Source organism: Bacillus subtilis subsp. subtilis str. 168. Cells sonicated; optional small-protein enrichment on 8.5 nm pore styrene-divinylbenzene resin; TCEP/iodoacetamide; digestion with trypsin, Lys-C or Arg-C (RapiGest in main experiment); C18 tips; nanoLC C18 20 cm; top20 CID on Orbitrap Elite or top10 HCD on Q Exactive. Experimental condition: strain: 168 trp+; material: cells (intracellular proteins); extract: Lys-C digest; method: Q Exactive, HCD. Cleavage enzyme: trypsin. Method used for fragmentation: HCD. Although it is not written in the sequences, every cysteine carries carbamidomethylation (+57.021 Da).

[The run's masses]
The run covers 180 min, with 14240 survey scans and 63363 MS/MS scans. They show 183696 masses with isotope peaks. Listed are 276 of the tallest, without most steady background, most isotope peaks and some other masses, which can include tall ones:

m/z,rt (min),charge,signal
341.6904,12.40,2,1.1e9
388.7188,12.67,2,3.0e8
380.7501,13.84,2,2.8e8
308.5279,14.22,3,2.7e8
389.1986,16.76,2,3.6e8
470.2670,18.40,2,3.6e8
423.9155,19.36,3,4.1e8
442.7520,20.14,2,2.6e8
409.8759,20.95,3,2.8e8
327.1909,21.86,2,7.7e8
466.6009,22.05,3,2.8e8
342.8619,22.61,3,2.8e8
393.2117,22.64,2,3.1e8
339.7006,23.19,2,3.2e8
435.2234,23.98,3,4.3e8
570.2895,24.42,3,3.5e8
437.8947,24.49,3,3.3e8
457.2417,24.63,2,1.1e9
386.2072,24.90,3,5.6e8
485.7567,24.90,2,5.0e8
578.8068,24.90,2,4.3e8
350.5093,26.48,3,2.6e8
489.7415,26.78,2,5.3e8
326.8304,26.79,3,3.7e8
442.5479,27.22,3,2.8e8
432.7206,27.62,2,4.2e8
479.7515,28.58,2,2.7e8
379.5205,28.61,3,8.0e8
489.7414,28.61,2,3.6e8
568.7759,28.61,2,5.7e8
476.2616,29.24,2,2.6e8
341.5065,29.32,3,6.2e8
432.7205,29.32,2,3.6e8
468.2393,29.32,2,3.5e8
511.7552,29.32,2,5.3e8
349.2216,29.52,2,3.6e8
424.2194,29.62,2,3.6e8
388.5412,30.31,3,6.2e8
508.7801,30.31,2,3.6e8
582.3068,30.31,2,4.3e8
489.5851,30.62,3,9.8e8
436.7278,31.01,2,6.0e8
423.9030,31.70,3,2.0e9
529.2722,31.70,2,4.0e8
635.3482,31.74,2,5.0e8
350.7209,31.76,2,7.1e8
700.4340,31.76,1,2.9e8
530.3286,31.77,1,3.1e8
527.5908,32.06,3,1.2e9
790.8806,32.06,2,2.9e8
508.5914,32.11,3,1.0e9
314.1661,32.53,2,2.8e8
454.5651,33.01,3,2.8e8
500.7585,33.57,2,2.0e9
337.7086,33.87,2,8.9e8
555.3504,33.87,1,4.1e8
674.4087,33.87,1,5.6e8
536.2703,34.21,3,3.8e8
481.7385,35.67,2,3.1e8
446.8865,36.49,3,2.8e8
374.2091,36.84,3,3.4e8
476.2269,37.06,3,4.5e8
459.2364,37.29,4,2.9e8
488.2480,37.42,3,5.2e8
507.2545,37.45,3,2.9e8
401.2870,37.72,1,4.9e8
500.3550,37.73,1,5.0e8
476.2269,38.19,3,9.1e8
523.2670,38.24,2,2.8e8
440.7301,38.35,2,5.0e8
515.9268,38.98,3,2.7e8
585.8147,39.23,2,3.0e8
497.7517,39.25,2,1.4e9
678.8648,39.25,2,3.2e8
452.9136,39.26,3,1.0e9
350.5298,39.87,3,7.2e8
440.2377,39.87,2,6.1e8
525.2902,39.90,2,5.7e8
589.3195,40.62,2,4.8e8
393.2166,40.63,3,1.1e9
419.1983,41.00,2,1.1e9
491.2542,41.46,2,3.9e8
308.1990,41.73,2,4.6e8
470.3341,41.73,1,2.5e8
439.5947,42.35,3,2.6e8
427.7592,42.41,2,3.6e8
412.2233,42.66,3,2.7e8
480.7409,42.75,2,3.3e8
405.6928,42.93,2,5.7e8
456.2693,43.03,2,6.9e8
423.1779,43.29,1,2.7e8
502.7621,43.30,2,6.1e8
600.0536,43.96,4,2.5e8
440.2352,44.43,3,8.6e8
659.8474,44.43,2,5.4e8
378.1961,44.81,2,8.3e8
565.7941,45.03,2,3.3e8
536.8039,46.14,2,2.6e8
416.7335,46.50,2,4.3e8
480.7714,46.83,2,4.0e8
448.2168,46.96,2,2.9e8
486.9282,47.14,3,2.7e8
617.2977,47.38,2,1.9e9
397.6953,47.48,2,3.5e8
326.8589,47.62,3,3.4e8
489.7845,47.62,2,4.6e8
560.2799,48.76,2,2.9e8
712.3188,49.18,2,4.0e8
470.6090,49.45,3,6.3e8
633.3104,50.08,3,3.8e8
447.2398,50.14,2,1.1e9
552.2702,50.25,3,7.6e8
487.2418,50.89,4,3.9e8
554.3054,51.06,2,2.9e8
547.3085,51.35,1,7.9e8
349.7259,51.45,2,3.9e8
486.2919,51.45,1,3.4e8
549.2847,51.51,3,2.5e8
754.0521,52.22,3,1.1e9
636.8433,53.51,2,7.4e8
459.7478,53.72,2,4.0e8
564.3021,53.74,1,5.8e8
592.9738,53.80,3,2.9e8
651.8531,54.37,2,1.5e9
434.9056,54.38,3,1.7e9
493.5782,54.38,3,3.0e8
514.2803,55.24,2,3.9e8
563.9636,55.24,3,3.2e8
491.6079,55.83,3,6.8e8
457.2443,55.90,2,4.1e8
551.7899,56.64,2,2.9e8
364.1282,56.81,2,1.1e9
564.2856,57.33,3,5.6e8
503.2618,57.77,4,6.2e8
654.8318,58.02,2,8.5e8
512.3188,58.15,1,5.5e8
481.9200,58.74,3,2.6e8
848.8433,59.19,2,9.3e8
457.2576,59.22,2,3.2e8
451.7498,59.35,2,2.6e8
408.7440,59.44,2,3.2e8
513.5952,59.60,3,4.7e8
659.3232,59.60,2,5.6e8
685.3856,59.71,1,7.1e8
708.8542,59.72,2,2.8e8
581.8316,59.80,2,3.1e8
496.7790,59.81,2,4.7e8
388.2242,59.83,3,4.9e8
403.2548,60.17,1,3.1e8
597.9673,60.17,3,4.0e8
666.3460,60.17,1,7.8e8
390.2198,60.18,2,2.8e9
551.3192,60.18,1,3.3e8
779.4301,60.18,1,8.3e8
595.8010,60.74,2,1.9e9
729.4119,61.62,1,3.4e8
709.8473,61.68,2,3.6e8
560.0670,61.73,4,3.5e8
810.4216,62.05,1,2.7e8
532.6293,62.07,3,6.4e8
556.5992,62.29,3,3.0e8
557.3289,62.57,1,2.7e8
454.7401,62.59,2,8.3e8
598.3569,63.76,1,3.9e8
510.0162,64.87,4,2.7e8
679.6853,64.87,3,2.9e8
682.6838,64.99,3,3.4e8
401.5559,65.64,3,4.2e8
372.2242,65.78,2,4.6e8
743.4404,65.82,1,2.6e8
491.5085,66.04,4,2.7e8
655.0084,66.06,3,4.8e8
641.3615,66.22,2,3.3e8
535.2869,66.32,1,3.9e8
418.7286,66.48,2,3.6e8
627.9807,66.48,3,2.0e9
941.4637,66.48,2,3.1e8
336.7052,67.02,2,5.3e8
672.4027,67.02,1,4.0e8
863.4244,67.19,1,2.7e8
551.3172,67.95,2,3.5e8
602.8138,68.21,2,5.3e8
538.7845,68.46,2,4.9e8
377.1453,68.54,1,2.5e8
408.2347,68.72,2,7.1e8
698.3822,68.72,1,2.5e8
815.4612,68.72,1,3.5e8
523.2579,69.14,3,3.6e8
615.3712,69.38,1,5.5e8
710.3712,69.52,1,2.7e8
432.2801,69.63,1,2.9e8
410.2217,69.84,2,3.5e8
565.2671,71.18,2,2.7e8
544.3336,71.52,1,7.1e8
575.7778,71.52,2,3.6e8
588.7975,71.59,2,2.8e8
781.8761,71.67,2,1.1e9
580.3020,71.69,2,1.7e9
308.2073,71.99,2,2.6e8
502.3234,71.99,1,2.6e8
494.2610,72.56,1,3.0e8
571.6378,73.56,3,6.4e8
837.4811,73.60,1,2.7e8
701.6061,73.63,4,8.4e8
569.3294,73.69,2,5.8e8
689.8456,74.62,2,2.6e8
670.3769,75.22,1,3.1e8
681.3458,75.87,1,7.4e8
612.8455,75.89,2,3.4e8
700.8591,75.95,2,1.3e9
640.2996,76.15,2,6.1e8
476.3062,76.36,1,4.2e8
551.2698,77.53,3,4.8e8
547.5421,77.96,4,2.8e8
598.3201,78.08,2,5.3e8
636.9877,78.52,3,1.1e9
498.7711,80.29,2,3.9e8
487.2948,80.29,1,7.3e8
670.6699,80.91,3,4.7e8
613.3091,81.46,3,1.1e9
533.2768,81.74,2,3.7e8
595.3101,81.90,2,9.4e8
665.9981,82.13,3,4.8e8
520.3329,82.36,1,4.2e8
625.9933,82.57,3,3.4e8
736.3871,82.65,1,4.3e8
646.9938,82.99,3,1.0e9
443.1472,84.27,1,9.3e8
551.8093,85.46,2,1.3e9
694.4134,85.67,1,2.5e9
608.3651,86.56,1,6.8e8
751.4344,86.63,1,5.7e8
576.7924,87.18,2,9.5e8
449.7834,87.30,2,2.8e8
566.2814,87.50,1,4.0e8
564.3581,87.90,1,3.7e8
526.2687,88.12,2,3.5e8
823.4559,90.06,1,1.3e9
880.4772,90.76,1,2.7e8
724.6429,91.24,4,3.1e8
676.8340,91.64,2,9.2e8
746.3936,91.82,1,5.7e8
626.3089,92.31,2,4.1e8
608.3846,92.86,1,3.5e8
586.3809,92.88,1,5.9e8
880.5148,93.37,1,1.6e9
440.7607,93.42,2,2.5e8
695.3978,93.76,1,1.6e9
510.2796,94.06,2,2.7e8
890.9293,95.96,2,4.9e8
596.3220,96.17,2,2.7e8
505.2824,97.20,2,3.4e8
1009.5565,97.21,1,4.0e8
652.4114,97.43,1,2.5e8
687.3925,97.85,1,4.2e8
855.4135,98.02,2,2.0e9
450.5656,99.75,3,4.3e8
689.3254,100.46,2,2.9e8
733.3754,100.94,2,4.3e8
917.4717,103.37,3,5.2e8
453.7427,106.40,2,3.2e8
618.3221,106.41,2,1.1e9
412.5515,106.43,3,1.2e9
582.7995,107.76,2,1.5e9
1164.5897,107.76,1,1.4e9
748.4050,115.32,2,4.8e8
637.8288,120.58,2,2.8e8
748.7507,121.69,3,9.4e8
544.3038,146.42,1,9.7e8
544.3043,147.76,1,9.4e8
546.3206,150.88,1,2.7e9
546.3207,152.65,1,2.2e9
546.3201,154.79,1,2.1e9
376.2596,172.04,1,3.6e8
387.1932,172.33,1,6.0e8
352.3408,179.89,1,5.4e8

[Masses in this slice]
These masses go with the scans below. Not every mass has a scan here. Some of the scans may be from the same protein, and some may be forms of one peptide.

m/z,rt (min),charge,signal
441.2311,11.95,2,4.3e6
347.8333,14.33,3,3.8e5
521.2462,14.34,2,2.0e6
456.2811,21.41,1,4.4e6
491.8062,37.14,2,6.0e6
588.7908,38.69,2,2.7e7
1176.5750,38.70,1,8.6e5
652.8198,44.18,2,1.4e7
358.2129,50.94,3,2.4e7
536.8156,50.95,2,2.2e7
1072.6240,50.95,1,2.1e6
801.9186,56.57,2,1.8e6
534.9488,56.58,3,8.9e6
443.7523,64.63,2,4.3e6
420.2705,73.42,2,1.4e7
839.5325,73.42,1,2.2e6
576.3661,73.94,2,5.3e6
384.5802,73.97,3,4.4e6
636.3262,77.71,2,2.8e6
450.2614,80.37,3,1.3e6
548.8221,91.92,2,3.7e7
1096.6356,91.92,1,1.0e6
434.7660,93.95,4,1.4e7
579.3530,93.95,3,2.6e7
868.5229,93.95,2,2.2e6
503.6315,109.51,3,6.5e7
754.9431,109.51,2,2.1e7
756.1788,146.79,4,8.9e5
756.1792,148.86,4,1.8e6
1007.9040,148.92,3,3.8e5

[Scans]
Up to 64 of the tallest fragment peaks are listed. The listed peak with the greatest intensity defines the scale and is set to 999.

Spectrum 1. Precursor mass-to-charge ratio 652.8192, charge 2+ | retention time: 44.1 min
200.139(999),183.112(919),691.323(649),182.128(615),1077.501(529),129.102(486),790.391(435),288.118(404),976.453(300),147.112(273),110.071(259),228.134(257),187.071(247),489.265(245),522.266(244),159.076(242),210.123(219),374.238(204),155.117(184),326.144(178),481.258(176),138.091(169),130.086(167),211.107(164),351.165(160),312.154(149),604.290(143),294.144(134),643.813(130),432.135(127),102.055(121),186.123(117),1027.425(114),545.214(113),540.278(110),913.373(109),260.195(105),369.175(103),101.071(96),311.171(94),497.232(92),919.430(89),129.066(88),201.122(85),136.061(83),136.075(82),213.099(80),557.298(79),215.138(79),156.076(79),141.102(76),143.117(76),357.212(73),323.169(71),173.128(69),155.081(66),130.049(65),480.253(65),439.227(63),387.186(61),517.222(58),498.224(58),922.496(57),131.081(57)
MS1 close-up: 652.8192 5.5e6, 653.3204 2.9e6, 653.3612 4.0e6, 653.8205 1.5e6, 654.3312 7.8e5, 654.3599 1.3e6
Top candidate: QVTGEVSDDNLK 99%
From: Transition state regulatory protein AbrB (abrB, P08874)
Explained peaks: 101.07 is a1, 102.06 is Imm-E, 129.10 is y1-H2O, 130.09 is y1-NH3, 131.08 is internal-TG-CO, 147.11 is y1, 159.08 is internal-TG, 173.13 is internal-VT-CO, 183.11 is internal-VT-H2O, 187.07 is internal-GE, 200.14 is a2, 201.12 is internal-VT, 210.12 is b2-H2O, 211.11 is b2-NH3, 228.13 is b2, 260.20 is y2, 288.12 is internal-TGE, 311.17 is b3-H2O, 312.15 is b3-NH3, 357.21 is y3-NH3, 369.18 is b4-NH3, 374.24 is y3, 387.19 is y7-NH3^2+, 432.14 is internal-SDDN, 489.27 is y4, 497.23 is b5-H2O, 604.29 is y5, 643.81 is prec-H2O^2+, 691.32 is y6, 790.39 is y7, 919.43 is y8, 976.45 is y9, 1027.43 is b10-H2O, 1077.50 is y10

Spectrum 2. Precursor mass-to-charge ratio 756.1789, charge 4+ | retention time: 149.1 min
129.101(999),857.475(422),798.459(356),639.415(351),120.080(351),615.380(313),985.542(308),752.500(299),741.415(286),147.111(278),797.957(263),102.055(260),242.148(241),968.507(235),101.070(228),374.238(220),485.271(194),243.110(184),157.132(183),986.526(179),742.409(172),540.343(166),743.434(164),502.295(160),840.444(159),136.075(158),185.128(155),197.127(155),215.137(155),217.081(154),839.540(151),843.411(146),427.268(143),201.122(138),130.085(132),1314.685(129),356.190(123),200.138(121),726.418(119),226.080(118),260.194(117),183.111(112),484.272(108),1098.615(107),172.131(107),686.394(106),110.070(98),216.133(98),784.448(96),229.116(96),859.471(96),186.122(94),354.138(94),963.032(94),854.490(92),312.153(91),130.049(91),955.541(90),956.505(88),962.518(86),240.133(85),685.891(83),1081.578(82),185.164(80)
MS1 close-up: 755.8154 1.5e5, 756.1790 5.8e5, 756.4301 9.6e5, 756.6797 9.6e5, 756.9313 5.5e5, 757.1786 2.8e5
Top candidate: LAGGKLVLSKEGAEQIISEIQNQLQNLK 99%
From: Transition state regulatory protein AbrB (abrB, P08874)
Explained peaks: 101.07 is Imm-Q, 102.06 is Imm-E, 129.10 is y1-H2O, 130.09 is y1-NH3, 147.11 is y1, 157.13 is a2, 183.11 is internal-LS-H2O, 185.13 is b2, 186.12 is internal-GK, 201.12 is internal-LS, 216.13 is internal-SK, 217.08 is internal-SE, 242.15 is b3, 260.19 is y2, 356.19 is internal-IQN, 374.24 is y3, 427.27 is b5, 484.27 is internal-EQII, 485.27 is y4-NH3, 502.30 is y4, 540.34 is b6, 615.38 is y5, 639.42 is b7, 726.42 is y6-NH3, 741.42 is b15^2+, 743.43 is y6, 752.50 is b8, 797.96 is b16^2+, 798.46 is b16^2+ isotope, 839.54 is b9, 840.44 is y7-NH3, 854.49 is b17^2+, 857.48 is y7, 962.52 is b19^2+, 968.51 is y8-NH3, 985.54 is y8, 1081.58 is y9-NH3, 1098.62 is y9, 1314.69 is y11

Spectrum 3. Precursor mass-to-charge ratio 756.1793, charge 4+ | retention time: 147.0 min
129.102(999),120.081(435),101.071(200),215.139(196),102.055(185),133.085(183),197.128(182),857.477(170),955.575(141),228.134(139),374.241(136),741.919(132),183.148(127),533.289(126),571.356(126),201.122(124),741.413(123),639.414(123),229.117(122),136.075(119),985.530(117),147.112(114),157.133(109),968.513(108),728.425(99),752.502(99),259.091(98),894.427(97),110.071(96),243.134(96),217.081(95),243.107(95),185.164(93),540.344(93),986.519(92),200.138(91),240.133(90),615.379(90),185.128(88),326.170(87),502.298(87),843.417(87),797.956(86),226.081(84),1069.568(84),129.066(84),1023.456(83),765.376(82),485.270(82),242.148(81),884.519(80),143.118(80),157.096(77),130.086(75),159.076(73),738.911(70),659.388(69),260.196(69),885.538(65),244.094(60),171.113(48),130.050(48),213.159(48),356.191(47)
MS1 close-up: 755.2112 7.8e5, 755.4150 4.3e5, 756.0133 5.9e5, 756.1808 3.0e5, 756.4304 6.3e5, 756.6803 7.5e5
Same precursor as scan 2, but 2 min earlier. The peaks in common include that scan's b16^2+, y1, y2, y3, y4, y5, y7 and y8.
Top candidate: LAGGKLVLSKEGAEQIISEIQNQLQNLK 99%
From: Transition state regulatory protein AbrB (abrB, P08874)
Explained peaks: 101.07 is Imm-Q, 102.06 is Imm-E, 129.10 is y1-H2O, 130.09 is y1-NH3, 147.11 is y1, 157.13 is a2, 185.13 is b2, 242.15 is b3, 243.13 is y4-NH3^2+, 260.20 is y2, 356.19 is internal-IQN, 374.24 is y3, 485.27 is y4-NH3, 502.30 is y4, 540.34 is b6, 615.38 is y5, 639.41 is b7, 741.41 is b15^2+, 741.92 is b15^2+ isotope, 752.50 is b8, 797.96 is b16^2+, 857.48 is y7, 968.51 is y8-NH3, 985.53 is y8

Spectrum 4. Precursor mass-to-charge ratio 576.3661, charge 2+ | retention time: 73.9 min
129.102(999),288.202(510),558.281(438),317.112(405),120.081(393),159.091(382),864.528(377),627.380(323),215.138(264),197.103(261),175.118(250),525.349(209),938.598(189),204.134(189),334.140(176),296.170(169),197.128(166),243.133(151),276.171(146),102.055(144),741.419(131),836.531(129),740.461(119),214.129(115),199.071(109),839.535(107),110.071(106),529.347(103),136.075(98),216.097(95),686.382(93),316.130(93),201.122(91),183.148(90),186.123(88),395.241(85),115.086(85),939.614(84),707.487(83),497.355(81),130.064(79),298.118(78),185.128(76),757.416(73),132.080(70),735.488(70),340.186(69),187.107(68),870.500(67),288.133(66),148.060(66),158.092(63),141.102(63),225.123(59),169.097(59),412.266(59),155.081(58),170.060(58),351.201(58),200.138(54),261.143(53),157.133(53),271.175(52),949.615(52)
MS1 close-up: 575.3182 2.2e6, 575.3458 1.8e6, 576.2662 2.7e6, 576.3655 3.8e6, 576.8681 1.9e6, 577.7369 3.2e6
Top candidate: GRVVIPIELR 99%
From: Transition state regulatory protein AbrB (abrB, P08874)
Explained peaks: 102.06 is Imm-E, 158.09 is y1-NH3, 175.12 is y1, 197.10 is b2-NH3, 214.13 is b2, 271.18 is y2-NH3, 288.20 is y2, 296.17 is b3-NH3, 340.19 is internal-PIE, 395.24 is b4-NH3, 412.27 is b4, 497.36 is a5, 525.35 is b5, 627.38 is y5, 707.49 is a7, 735.49 is b7, 740.46 is y6, 836.53 is a8, 839.54 is y7, 864.53 is b8, 938.60 is y8

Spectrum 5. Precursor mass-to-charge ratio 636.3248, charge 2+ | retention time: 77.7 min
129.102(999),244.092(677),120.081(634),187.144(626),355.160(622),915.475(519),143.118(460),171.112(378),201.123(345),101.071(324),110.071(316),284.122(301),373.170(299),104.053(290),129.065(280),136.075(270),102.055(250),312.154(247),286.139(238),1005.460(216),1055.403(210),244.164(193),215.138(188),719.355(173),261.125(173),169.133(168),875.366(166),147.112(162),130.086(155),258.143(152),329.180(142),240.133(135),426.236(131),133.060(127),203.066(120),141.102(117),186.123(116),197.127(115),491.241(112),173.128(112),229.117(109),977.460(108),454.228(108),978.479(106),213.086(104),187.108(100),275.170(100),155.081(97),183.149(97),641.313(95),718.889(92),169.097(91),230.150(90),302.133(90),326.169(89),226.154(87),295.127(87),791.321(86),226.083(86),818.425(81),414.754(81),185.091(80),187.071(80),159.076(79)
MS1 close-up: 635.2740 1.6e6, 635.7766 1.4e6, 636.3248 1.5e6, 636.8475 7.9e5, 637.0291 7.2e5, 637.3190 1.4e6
Top candidate: GADIPVDITDQK 99%
From: Bifunctional protein PyrR (pyrR, P39765)
Explained peaks: 101.07 is a2, 129.07 is b2, 129.10 is y1-H2O, 130.09 is y1-NH3, 147.11 is y1, 226.08 is b3-H2O, 244.09 is b3, 258.14 is y2-NH3, 275.17 is y2, 312.15 is internal-PVD, 326.17 is internal-DIP, 373.17 is y3-NH3, 426.24 is a5, 454.23 is b5, 491.24 is y4, 641.31 is internal-PVDITD, 719.36 is y6, 818.43 is y7, 915.48 is y8

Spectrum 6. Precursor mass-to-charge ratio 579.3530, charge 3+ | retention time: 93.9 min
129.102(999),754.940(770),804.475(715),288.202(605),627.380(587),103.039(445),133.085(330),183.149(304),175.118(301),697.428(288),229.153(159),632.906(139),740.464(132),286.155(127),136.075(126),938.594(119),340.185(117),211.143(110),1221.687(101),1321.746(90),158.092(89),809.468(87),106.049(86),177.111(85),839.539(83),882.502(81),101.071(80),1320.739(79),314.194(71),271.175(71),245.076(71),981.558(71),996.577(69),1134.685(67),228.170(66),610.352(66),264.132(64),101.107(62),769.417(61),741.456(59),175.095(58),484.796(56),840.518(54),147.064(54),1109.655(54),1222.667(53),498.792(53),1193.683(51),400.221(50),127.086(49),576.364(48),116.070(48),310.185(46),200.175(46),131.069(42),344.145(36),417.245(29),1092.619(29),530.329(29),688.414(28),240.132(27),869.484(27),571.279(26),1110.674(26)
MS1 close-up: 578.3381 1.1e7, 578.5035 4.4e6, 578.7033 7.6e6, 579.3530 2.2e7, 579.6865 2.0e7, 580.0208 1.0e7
Against scan 4, this peptide measures about 584.32 Da heavier. Shared peaks include that scan's y1, y2, y5, y6, y7 and y8. Shifted by that mass: that scan's b4 to 996.58 (b9 here), b5 to 1109.66 (b10 here).
Top candidate: KVDELGRVVIPIELR 99%
From: Transition state regulatory protein AbrB (abrB, P08874)
Explained peaks: 101.11 is a1, 158.09 is y1-NH3, 175.12 is y1, 200.18 is a2, 211.14 is b2-NH3, 228.17 is b2, 245.08 is internal-DE, 271.18 is y2-NH3, 288.20 is y2, 314.19 is y5^2+, 340.19 is internal-PIE, 344.15 is internal-VDE, 400.22 is y3-NH3, 417.25 is y3, 498.79 is b9^2+, 530.33 is y4, 576.36 is y10^2+, 610.35 is y5-NH3, 627.38 is y5, 632.91 is y11^2+, 697.43 is y12^2+, 740.46 is y6, 754.94 is y13^2+, 804.48 is y14^2+, 839.54 is y7, 938.59 is y8, 996.58 is b9, 1109.66 is b10, 1134.69 is y10-NH3

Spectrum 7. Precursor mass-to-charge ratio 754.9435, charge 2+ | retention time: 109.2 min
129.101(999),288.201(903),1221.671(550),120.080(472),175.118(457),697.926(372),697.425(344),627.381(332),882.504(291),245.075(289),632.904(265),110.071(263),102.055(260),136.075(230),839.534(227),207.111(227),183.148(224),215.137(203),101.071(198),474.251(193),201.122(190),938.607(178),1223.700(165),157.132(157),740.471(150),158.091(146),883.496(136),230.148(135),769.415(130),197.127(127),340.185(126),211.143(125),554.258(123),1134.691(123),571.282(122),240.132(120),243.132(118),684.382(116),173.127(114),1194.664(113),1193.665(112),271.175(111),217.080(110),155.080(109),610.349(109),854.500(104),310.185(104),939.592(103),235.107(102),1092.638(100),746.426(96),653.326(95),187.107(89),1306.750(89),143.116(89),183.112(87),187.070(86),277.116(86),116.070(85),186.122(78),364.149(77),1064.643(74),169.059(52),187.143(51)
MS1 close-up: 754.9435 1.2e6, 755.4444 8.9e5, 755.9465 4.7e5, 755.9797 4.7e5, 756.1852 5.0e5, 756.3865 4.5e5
Against scan 6, this peptide measures about 227.16 Da lighter. Shared peaks include scan 6's y1, y2, y5, y6, y7, y8, y11^2+ and y12^2+. Moved by the same mass: that scan's b9 to 769.42 (b7 here), b10 to 882.50 (b8 here).
Top candidate: DELGRVVIPIELR 99%
From: Transition state regulatory protein AbrB (abrB, P08874)
Explained peaks: 102.06 is Imm-E, 158.09 is y1-NH3, 175.12 is y1, 183.15 is internal-IP-CO, 211.14 is internal-IP, 215.14 is internal-EL-CO, 217.08 is a2, 243.13 is internal-EL, 245.08 is b2, 271.18 is y2-NH3, 288.20 is y2, 340.19 is internal-PIE, 554.26 is b5-NH3, 571.28 is b5, 610.35 is y5-NH3, 627.38 is y5, 632.90 is y11^2+, 653.33 is b6-NH3, 697.43 is y12^2+, 697.93 is y12^2+ isotope, 740.47 is y6, 746.43 is prec-NH3^2+, 769.42 is b7, 839.53 is y7, 854.50 is a8, 882.50 is b8, 938.61 is y8, 1064.64 is a10, 1092.64 is b10, 1134.69 is y10-NH3, 1221.67 is b11

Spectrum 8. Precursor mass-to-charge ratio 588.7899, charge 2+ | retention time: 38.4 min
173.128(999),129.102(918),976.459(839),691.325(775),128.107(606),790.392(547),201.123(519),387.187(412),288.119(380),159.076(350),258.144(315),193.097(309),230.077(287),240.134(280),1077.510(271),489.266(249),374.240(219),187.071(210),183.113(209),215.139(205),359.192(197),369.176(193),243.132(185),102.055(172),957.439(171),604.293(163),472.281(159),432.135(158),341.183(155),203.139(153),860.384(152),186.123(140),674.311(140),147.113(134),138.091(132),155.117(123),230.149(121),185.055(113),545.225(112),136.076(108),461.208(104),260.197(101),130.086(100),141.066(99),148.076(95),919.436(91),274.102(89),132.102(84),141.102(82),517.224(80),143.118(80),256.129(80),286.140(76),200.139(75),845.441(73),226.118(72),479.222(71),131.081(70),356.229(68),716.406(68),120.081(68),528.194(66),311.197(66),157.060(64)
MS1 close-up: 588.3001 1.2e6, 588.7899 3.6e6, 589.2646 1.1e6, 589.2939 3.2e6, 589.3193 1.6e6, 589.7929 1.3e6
Against scan 1, this peptide measures about 128.06 Da lighter. Shared peaks include scan 1's y3, y4, y5, y6, y7, y8, y9 and y10.
Top candidate: VTGEVSDDNLK 99%
From: Transition state regulatory protein AbrB (abrB, P08874)
Explained peaks: 102.06 is Imm-E, 129.10 is y1-H2O, 130.09 is y1-NH3, 131.08 is internal-TG-CO, 141.07 is internal-TG-H2O, 147.11 is y1, 159.08 is internal-TG, 173.13 is a2, 183.11 is b2-H2O, 187.07 is internal-GE, 201.12 is b2, 230.08 is internal-DN, 230.15 is a3, 240.13 is b3-H2O, 258.14 is b3, 260.20 is y2, 286.14 is internal-GEV, 288.12 is internal-TGE, 356.23 is y3-H2O, 359.19 is a4, 369.18 is b4-H2O, 374.24 is y3, 387.19 is b4, 432.14 is internal-SDDN, 489.27 is y4, 604.29 is y5, 691.33 is y6, 790.39 is y7, 919.44 is y8, 976.46 is y9, 1077.51 is y10

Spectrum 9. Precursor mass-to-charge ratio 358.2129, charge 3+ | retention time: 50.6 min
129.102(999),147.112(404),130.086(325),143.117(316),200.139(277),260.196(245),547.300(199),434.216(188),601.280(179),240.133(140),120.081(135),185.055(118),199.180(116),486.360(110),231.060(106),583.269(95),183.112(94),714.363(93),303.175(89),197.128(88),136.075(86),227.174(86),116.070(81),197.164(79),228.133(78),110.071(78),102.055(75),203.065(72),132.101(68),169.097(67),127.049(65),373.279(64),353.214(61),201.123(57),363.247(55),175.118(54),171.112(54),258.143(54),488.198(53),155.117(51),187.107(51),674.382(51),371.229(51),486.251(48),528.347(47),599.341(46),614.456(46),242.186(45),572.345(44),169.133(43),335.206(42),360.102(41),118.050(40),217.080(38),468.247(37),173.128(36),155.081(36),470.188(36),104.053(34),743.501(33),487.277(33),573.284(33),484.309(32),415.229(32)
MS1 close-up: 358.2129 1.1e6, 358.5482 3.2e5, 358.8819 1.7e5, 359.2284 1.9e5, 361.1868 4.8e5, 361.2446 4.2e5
Top candidate: VDDEKIILK 99%
From: Transition state regulatory protein AbrB (abrB, P08874)
Explained peaks: 102.06 is Imm-E, 129.10 is y1-H2O, 130.09 is y1-NH3, 147.11 is y1, 187.11 is a2, 242.19 is y2-H2O, 260.20 is y2, 353.21 is internal-EKI-H2O, 360.10 is internal-DDE, 363.25 is y6-H2O^2+, 371.23 is internal-EKI, 373.28 is y3, 484.31 is internal-EKII, 486.25 is internal-DEKI, 486.36 is y4, 487.28 is y8^2+, 488.20 is internal-DDEK, 614.46 is y5, 743.50 is y6

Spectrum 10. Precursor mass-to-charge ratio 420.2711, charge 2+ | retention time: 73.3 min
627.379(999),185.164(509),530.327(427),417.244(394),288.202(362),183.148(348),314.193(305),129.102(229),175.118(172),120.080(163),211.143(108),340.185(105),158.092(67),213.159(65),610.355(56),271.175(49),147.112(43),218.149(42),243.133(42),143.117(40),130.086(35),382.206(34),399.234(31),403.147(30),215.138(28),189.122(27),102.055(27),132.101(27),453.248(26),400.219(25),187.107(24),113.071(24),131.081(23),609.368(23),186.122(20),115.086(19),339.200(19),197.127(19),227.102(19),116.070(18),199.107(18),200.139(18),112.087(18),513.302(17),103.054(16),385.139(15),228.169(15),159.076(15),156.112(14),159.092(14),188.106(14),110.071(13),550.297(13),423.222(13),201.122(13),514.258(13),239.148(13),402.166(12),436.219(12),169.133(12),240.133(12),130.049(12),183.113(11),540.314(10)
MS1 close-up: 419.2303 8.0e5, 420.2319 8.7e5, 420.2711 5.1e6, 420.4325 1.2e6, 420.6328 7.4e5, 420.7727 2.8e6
Relative to scan 4, the neutral mass is about 312.19 Da lighter. Recurring here: scan 4's y1, y2 and y5. Shifted by that mass: scan 4's b5 to 213.16 (b2 here).
Top candidate: VIPIELR 99%
From: Transition state regulatory protein AbrB (abrB, P08874)
Explained peaks: 102.06 is Imm-E, 112.09 is Imm-R-NH3, 158.09 is y1-NH3, 175.12 is y1, 183.15 is internal-IP-CO, 185.16 is a2, 211.14 is internal-IP, 213.16 is b2, 215.14 is internal-IE-CO, 243.13 is internal-IE, 271.18 is y2-NH3, 288.20 is y2, 314.19 is y5^2+, 340.19 is internal-PIE, 399.23 is y3-H2O, 400.22 is y3-NH3, 417.24 is y3, 513.30 is y4-NH3, 530.33 is y4, 609.37 is y5-H2O, 610.36 is y5-NH3, 627.38 is y5

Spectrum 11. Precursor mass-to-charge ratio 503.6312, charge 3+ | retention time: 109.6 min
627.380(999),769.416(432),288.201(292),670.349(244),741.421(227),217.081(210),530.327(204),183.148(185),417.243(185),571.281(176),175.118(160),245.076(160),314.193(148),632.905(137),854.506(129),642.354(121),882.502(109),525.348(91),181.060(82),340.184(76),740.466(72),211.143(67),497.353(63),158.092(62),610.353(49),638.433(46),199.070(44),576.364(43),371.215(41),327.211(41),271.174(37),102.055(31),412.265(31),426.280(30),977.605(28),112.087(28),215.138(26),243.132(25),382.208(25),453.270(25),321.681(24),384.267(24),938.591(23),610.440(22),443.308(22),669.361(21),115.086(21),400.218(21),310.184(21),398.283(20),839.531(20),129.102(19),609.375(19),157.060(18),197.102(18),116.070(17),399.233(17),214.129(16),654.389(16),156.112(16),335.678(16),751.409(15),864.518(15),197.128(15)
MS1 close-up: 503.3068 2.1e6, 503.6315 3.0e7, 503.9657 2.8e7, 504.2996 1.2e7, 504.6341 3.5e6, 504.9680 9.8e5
The same neutral mass as scan 7, in a different charge state and at about the same time. Shared peaks include scan 7's b8, y1, y2, y5, y6, y7, y8 and y11^2+.
Top candidate: DELGRVVIPIELR 99%
From: Transition state regulatory protein AbrB (abrB, P08874)
Explained peaks: 102.06 is Imm-E, 112.09 is Imm-R-NH3, 158.09 is y1-NH3, 175.12 is y1, 183.15 is internal-IP-CO, 211.14 is internal-IP, 214.13 is internal-GR, 215.14 is internal-EL-CO, 217.08 is a2, 243.13 is internal-EL, 245.08 is b2, 271.17 is y2-NH3, 288.20 is y2, 314.19 is y5^2+, 327.21 is internal-LGR, 335.68 is b6^2+, 340.18 is internal-PIE, 399.23 is y3-H2O, 400.22 is y3-NH3, 412.27 is internal-GRVV, 417.24 is y3, 426.28 is internal-LGRV, 453.27 is internal-IPIE, 530.33 is y4, 571.28 is b5, 576.36 is y10^2+, 609.38 is y5-H2O, 610.35 is y5-NH3, 627.38 is y5, 632.91 is y11^2+, 642.35 is a6, 670.35 is b6, 740.47 is y6, 741.42 is a7, 751.41 is b7-H2O, 769.42 is b7, 839.53 is y7, 854.51 is a8, 882.50 is b8, 938.59 is y8

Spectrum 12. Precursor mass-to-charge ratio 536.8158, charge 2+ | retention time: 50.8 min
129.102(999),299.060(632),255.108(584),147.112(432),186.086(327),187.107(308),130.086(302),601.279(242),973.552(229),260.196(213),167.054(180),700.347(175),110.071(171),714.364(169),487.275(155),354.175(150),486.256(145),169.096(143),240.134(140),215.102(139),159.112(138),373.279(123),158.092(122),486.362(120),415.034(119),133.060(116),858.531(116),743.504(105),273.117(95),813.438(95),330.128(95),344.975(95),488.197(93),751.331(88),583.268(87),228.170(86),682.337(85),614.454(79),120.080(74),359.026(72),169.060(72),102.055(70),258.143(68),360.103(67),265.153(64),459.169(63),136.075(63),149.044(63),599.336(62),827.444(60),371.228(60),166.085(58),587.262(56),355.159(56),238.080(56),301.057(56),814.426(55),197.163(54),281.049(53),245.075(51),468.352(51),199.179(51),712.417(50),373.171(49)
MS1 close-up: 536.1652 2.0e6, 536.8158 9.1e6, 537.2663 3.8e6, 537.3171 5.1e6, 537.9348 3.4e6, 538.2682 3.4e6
Same neutral mass as scan 9, in a different charge state and at about the same time. Recurring here: that scan's y1, y2, y3, y4, y5, y6 and y8^2+.
Top candidate: VDDEKIILK 99%
From: Transition state regulatory protein AbrB (abrB, P08874)
Explained peaks: 102.06 is Imm-E, 129.10 is y1-H2O, 130.09 is y1-NH3, 147.11 is y1, 187.11 is a2, 215.10 is b2, 260.20 is y2, 330.13 is b3, 355.16 is internal-DEK-H2O, 360.10 is internal-DDE, 371.23 is internal-EKI, 373.17 is internal-DEK, 373.28 is y3, 459.17 is b4, 468.35 is y4-H2O, 486.26 is internal-DEKI, 486.36 is y4, 487.28 is y8^2+, 488.20 is internal-DDEK, 587.26 is b5, 614.45 is y5, 682.34 is b6-H2O, 700.35 is b6, 743.50 is y6, 813.44 is b7, 858.53 is y7, 973.55 is y8

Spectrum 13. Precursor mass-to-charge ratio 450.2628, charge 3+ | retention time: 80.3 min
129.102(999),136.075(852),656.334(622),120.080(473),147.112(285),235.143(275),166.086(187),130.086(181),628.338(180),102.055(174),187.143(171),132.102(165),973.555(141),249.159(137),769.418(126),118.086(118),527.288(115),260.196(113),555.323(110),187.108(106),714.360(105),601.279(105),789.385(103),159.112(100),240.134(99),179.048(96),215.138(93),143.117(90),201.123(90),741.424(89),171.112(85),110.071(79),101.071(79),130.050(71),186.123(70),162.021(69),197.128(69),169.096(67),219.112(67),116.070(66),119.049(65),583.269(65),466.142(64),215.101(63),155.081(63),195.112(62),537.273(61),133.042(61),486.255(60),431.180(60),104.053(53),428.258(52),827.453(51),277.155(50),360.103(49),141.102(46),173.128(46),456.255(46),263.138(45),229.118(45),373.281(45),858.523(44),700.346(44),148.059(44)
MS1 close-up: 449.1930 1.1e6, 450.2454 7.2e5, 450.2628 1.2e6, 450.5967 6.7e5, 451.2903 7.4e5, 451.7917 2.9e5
Relative to scan 12, this peptide measures about 276.15 Da heavier. The peaks in common include scan 12's y1, y2, y3, y7 and y8.
Top candidate: IYVDDEKIILK 99%
From: Transition state regulatory protein AbrB (abrB, P08874)
Explained peaks: 102.06 is Imm-E, 129.10 is y1-H2O, 130.09 is y1-NH3, 136.08 is Imm-Y, 147.11 is y1, 187.14 is y3^2+, 249.16 is a2, 260.20 is y2, 277.16 is b2, 360.10 is internal-DDE, 373.28 is y3, 486.26 is internal-DEKI, 858.52 is y7, 973.56 is y8

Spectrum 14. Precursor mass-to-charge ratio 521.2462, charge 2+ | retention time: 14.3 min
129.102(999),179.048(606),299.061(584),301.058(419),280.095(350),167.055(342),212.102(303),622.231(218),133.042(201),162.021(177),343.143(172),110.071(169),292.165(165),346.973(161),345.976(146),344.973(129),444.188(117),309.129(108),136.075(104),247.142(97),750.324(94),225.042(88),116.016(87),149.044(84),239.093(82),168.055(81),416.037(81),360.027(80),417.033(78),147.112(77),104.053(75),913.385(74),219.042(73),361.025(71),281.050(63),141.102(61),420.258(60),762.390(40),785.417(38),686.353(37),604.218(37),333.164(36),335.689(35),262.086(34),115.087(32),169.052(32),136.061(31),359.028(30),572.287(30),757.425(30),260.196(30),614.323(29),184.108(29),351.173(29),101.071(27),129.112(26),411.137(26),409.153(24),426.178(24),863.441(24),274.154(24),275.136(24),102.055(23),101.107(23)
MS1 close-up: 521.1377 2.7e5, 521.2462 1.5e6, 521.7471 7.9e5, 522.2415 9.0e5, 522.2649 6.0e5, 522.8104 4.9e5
Top candidate: KYKPNMTC 99%
From: Transition state regulatory protein AbrB (abrB, P08874)
Explained peaks: 101.11 is a1, 104.05 is Imm-M, 133.04 is Imm-C(cam), 136.08 is Imm-Y, 179.05 is y1, 262.09 is y2-H2O, 274.15 is b2-H2O, 275.14 is b2-NH3, 280.10 is y2, 292.17 is b2, 343.14 is internal-PNM, 411.14 is y3, 420.26 is b3, 444.19 is internal-PNMT, 604.22 is y5-H2O, 614.32 is b5-NH3, 622.23 is y5, 750.32 is y6, 762.39 is b6, 863.44 is b7, 913.39 is y7

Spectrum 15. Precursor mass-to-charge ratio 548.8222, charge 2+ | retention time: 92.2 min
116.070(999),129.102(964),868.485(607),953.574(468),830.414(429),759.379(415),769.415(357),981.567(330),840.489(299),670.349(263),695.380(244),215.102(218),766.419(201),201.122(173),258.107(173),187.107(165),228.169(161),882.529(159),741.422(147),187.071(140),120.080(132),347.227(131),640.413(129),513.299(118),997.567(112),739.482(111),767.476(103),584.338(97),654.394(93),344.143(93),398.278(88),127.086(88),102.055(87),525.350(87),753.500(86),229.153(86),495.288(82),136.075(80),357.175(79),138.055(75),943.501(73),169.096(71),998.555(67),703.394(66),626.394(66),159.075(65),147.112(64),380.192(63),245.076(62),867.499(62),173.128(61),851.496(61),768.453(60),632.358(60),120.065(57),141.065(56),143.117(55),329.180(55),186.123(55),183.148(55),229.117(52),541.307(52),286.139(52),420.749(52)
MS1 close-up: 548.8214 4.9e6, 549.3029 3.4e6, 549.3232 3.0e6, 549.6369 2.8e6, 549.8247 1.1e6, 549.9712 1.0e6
Top candidate: VDELGRVVIP 99%
From: Transition state regulatory protein AbrB (abrB, P08874)
Explained peaks: 102.06 is Imm-E, 116.07 is y1, 187.11 is a2, 215.10 is b2, 229.15 is y2, 344.14 is b3, 640.41 is y6, 670.35 is b6, 741.42 is a7, 753.50 is y7, 769.42 is b7, 840.49 is a8, 868.49 is b8, 882.53 is y8, 953.57 is a9, 981.57 is b9, 997.57 is y9

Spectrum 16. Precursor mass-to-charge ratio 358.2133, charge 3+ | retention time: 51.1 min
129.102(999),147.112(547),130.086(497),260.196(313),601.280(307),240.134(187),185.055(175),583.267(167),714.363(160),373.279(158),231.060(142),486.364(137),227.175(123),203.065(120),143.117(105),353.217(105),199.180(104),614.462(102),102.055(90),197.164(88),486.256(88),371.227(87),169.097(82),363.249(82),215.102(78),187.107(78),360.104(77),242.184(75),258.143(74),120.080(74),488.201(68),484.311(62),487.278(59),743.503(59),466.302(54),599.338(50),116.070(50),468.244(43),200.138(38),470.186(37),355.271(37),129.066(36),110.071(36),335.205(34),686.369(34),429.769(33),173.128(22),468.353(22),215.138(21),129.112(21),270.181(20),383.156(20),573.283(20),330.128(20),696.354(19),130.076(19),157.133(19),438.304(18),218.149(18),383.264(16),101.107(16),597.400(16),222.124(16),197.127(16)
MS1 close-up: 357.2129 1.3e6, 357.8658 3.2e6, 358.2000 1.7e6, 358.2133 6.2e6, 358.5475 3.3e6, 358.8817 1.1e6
Same neutral mass as scan 12, in a different charge state and at about the same time. Shared peaks include that scan's b3, y1, y2, y3, y4, y5, y6 and y8^2+.
Top candidate: VDDEKIILK 99%
From: Transition state regulatory protein AbrB (abrB, P08874)
Explained peaks: 101.11 is Imm-K, 102.06 is Imm-E, 129.10 is y1-H2O, 130.09 is y1-NH3, 147.11 is y1, 187.11 is a2, 215.10 is b2, 242.18 is y2-H2O, 260.20 is y2, 330.13 is b3, 353.22 is internal-EKI-H2O, 355.27 is y3-H2O, 360.10 is internal-DDE, 363.25 is y6-H2O^2+, 371.23 is internal-EKI, 373.28 is y3, 429.77 is y7^2+, 468.35 is y4-H2O, 484.31 is internal-EKII, 486.26 is internal-DEKI, 486.36 is y4, 487.28 is y8^2+, 488.20 is internal-DDEK, 614.46 is y5, 743.50 is y6

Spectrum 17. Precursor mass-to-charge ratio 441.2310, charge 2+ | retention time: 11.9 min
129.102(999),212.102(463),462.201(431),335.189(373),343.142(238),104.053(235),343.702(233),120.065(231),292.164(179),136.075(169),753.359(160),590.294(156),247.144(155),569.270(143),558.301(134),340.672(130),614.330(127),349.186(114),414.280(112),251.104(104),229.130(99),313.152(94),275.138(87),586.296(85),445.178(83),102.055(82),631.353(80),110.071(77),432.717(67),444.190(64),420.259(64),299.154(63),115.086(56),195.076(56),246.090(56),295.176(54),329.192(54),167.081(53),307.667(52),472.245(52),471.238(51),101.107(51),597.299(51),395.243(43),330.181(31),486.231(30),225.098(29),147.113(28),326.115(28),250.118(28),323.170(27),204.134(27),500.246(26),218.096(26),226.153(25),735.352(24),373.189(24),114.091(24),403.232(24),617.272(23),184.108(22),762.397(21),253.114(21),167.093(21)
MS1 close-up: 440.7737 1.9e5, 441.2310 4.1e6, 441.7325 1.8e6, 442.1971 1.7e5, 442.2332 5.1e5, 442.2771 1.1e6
Compared with scan 14, the neutral mass is about 160.03 Da lighter. The peaks in common include scan 14's b2, b3 and b6. Moved by the same mass: that scan's y2 to 120.07 (y1 here), y3 to 251.10 (y2 here), y5 to 462.20 (y4 here), y6 to 590.29 (y5 here), y7 to 753.36 (y6 here).
Top candidate: KYKPNMT 98%
From: Transition state regulatory protein AbrB (abrB, P08874)
Explained peaks: 101.11 is a1, 102.06 is y1-H2O, 104.05 is Imm-M, 120.07 is y1, 136.08 is Imm-Y, 251.10 is y2, 275.14 is b2-NH3, 292.16 is b2, 307.67 is b5-NH3^2+, 343.14 is internal-PNM, 373.19 is b6-NH3^2+, 403.23 is b3-NH3, 420.26 is b3, 432.72 is prec-NH3^2+, 444.19 is y4-H2O, 445.18 is y4-NH3, 462.20 is y4, 471.24 is internal-KPNM, 590.29 is y5, 614.33 is b5-NH3, 631.35 is b5, 735.35 is y6-H2O, 753.36 is y6, 762.40 is b6

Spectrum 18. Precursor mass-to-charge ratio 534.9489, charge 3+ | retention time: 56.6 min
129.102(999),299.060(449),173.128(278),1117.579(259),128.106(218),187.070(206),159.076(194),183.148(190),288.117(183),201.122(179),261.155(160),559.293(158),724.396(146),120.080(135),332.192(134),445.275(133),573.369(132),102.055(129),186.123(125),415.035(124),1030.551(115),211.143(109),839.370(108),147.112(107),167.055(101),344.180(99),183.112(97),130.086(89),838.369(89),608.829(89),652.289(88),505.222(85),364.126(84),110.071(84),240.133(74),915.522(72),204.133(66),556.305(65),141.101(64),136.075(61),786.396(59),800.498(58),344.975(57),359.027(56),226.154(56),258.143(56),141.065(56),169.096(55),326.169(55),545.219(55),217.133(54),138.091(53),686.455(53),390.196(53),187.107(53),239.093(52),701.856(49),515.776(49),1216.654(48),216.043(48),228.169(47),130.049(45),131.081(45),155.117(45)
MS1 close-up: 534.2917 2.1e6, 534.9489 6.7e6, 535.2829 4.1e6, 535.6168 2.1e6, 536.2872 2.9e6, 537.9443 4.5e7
Compared with scan 8, the neutral mass is about 426.26 Da heavier. The peaks in common include scan 8's b2, b3 and y1. Shifted by that mass: scan 8's y2 to 686.46 (y7 here), y3 to 800.50 (y8 here), y4 to 915.52 (y9 here), y5 to 1030.55 (y10 here), y6 to 1117.58 (y11 here).
Top candidate: VTGEVSDDNLKLAGGK 99%
From: Transition state regulatory protein AbrB (abrB, P08874)
Explained peaks: 102.06 is Imm-E, 129.10 is y1-H2O, 130.09 is y1-NH3, 131.08 is y3^2+, 147.11 is y1, 173.13 is a2, 183.11 is b2-H2O, 186.12 is y2-H2O, 187.11 is y2-NH3, 201.12 is b2, 204.13 is y2, 240.13 is b3-H2O, 258.14 is b3, 261.16 is y3, 288.12 is internal-TGE, 332.19 is y4, 445.28 is y5, 515.78 is y10^2+, 559.29 is y11^2+, 573.37 is y6, 608.83 is y12^2+, 686.46 is y7, 701.86 is y14^2+, 800.50 is y8, 915.52 is y9, 1030.55 is y10, 1117.58 is y11, 1216.65 is y12

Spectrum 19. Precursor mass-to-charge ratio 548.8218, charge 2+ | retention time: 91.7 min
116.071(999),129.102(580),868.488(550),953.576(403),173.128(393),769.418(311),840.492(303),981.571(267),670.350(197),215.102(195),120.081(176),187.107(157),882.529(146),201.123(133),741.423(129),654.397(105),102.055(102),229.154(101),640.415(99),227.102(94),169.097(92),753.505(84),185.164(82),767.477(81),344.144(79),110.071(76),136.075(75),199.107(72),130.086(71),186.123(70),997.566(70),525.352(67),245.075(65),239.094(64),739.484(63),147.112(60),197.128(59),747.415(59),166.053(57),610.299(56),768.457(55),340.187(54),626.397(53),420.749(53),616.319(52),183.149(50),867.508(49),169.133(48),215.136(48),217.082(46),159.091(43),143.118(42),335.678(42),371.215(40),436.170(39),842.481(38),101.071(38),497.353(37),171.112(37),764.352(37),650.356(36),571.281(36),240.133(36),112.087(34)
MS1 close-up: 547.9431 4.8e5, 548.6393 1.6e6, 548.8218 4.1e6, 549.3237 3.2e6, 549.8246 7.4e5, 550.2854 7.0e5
The same precursor as scan 15. The peaks in common include that scan's b6, b7, b8, b9, y1, y2, y6 and y9.
Top candidate: VDELGRVVIP 99%
From: Transition state regulatory protein AbrB (abrB, P08874)
Explained peaks: 102.06 is Imm-E, 112.09 is Imm-R-NH3, 116.07 is y1, 143.12 is internal-LG-CO, 171.11 is internal-LG, 187.11 is a2, 215.10 is b2, 217.08 is internal-DE-CO, 229.15 is y2, 245.08 is internal-DE, 335.68 is b6^2+, 344.14 is b3, 640.42 is y6, 670.35 is b6, 741.42 is a7, 769.42 is b7, 840.49 is a8, 868.49 is b8, 953.58 is a9, 981.57 is b9, 997.57 is y9

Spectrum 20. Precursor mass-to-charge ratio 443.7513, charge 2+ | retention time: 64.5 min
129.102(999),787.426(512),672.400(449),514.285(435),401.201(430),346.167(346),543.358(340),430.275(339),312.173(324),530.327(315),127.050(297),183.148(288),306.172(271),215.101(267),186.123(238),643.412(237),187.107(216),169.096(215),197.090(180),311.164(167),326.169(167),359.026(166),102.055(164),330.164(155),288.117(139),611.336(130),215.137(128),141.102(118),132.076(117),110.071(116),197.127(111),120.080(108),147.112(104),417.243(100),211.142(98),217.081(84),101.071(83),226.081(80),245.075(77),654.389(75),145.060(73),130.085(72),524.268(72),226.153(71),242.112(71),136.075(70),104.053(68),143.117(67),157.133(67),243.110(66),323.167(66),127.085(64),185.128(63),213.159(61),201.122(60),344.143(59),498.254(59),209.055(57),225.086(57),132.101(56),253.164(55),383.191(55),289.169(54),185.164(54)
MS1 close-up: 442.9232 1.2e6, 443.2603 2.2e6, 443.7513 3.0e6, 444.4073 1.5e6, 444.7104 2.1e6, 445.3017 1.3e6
Against scan 19, this peptide measures about 210.14 Da lighter. The peaks in common include that scan's b2 and b3. Shifted by that mass: scan 19's y6 to 430.28 (y4 here), y9 to 787.43 (y7 here).
Top candidate: VDELGRVV 98%
From: Transition state regulatory protein AbrB (abrB, P08874)
Explained peaks: 102.06 is Imm-E, 187.11 is a2, 197.09 is b2-H2O, 215.10 is b2, 344.14 is b3, 430.28 is y4, 543.36 is y5, 654.39 is y6-H2O, 672.40 is y6, 787.43 is y7

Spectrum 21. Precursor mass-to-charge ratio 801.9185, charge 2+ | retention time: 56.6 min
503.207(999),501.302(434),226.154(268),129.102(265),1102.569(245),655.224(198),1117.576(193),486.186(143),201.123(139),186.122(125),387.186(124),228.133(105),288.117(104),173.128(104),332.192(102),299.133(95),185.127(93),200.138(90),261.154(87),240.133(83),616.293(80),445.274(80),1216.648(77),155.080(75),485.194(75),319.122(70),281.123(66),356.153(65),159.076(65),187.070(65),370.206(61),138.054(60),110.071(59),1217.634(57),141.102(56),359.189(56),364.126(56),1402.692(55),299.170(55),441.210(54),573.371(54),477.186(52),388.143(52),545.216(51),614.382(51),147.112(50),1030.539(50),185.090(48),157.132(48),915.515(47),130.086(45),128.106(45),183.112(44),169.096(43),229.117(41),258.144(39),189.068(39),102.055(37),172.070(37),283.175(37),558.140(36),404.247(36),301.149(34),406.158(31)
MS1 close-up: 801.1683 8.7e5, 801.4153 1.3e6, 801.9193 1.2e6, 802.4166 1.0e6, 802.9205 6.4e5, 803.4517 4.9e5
Same neutral mass as scan 18, at another charge and at about the same time. Recurring here: that scan's y3, y4, y5, y6, y9, y10, y11 and y12.
Top candidate: VTGEVSDDNLKLAGGK 99%
From: Transition state regulatory protein AbrB (abrB, P08874)
Explained peaks: 102.06 is Imm-E, 129.10 is y1-H2O, 130.09 is y1-NH3, 147.11 is y1, 173.13 is a2, 183.11 is b2-H2O, 186.12 is y2-H2O, 201.12 is b2, 240.13 is b3-H2O, 258.14 is b3, 261.15 is y3, 288.12 is internal-TGE, 299.17 is internal-LAGG, 332.19 is y4, 359.19 is a4, 387.19 is b4, 445.27 is y5, 573.37 is y6, 915.52 is y9, 1030.54 is y10, 1117.58 is y11, 1216.65 is y12, 1402.69 is y14

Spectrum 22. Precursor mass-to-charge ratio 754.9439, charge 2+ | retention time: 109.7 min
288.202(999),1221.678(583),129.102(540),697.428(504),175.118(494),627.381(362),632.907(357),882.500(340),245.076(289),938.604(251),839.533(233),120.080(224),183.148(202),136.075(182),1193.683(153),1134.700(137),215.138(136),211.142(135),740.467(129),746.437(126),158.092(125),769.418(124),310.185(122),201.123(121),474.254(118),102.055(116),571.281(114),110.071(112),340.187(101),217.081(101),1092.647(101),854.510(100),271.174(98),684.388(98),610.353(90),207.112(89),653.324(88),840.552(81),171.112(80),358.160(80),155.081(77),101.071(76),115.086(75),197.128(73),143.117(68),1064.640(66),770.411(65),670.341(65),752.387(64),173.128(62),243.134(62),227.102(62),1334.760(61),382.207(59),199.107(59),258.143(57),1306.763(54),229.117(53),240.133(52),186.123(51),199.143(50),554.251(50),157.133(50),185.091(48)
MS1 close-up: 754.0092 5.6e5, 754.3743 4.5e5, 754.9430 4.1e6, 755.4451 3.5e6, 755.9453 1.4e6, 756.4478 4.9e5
The same precursor as scan 7. Shared peaks include that scan's y1, y2, y5, y6, y7, y8, y11^2+ and y12^2+.
Top candidate: DELGRVVIPIELR 99%
From: Transition state regulatory protein AbrB (abrB, P08874)
Explained peaks: 102.06 is Imm-E, 143.12 is internal-LG-CO, 158.09 is y1-NH3, 171.11 is internal-LG, 175.12 is y1, 183.15 is internal-IP-CO, 199.14 is internal-VV, 211.14 is internal-IP, 215.14 is internal-EL-CO, 217.08 is a2, 243.13 is internal-EL, 245.08 is b2, 271.17 is y2-NH3, 288.20 is y2, 340.19 is internal-PIE, 358.16 is b3, 554.25 is b5-NH3, 571.28 is b5, 610.35 is y5-NH3, 627.38 is y5, 632.91 is y11^2+, 653.32 is b6-NH3, 697.43 is y12^2+, 740.47 is y6, 752.39 is b7-NH3, 769.42 is b7, 839.53 is y7, 854.51 is a8, 882.50 is b8, 938.60 is y8, 1064.64 is a10, 1092.65 is b10, 1134.70 is y10-NH3, 1193.68 is a11, 1221.68 is b11, 1306.76 is a12, 1334.76 is b12

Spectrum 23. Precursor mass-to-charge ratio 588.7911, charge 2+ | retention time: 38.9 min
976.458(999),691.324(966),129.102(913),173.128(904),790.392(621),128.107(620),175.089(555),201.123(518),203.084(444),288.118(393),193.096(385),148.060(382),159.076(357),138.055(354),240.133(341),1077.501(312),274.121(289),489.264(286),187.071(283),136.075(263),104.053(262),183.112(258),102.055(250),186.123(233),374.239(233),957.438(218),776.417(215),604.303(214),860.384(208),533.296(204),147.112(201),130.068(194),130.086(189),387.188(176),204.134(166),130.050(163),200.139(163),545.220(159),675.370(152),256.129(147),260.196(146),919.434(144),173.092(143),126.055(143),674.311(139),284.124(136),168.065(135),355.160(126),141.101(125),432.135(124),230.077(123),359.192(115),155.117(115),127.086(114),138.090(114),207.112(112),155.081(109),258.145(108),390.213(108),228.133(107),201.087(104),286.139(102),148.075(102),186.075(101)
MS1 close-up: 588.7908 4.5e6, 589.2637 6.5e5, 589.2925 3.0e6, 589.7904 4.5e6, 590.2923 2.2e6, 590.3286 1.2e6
Same precursor as scan 8. Shared peaks include scan 8's y2, y3, y4, y6, y7, y8, y9 and y10.
Top candidate: VTGEVSDDNLK 99%
From: Transition state regulatory protein AbrB (abrB, P08874)
Explained peaks: 102.06 is Imm-E, 129.10 is y1-H2O, 130.09 is y1-NH3, 147.11 is y1, 173.13 is a2, 183.11 is b2-H2O, 201.12 is b2, 240.13 is b3-H2O, 258.15 is b3, 260.20 is y2, 286.14 is internal-GEV, 288.12 is internal-TGE, 359.19 is a4, 374.24 is y3, 387.19 is b4, 432.14 is internal-SDDN, 489.26 is y4, 691.32 is y6, 790.39 is y7, 919.43 is y8, 976.46 is y9, 1077.50 is y10

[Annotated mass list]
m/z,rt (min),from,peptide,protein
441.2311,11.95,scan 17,KYKPNMT,abrB
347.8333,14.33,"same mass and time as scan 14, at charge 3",KYKPNMTC,abrB
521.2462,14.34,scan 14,KYKPNMTC,abrB
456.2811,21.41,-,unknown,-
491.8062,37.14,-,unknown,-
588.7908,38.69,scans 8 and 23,VTGEVSDDNLK,abrB
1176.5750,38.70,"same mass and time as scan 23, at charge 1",VTGEVSDDNLK,abrB
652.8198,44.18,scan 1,QVTGEVSDDNLK,abrB
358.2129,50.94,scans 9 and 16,VDDEKIILK,abrB
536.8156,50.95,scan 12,VDDEKIILK,abrB
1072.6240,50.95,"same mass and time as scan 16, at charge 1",VDDEKIILK,abrB
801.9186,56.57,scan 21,VTGEVSDDNLKLAGGK,abrB
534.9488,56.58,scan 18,VTGEVSDDNLKLAGGK,abrB
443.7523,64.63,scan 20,VDELGRVV,abrB
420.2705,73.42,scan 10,VIPIELR,abrB
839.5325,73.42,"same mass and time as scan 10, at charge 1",VIPIELR,abrB
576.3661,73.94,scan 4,GRVVIPIELR,abrB
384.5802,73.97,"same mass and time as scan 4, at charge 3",GRVVIPIELR,abrB
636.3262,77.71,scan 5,GADIPVDITDQK,pyrR
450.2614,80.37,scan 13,IYVDDEKIILK,abrB
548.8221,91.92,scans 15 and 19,VDELGRVVIP,abrB
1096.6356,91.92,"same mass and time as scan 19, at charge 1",VDELGRVVIP,abrB
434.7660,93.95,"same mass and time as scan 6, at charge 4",KVDELGRVVIPIELR,abrB
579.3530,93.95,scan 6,KVDELGRVVIPIELR,abrB
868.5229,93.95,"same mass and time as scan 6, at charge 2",KVDELGRVVIPIELR,abrB
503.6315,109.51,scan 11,DELGRVVIPIELR,abrB
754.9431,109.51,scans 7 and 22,DELGRVVIPIELR,abrB
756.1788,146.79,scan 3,LAGGKLVLSKEGAEQIISEIQNQLQNLK,abrB
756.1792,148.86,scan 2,LAGGKLVLSKEGAEQIISEIQNQLQNLK,abrB
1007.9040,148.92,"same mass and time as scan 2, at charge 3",LAGGKLVLSKEGAEQIISEIQNQLQNLK,abrB

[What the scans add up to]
- Scans 1, 2, 3, 4, 6, 7, 8, 9, 10, 11, 12, 13, 14, 15, 16, 17, 18, 19, 20, 21, 22 and 23: 14 peptides of Transition state regulatory protein AbrB (abrB, P08874). These scans cover residues 11-25 and 38-96 of its 96 residues.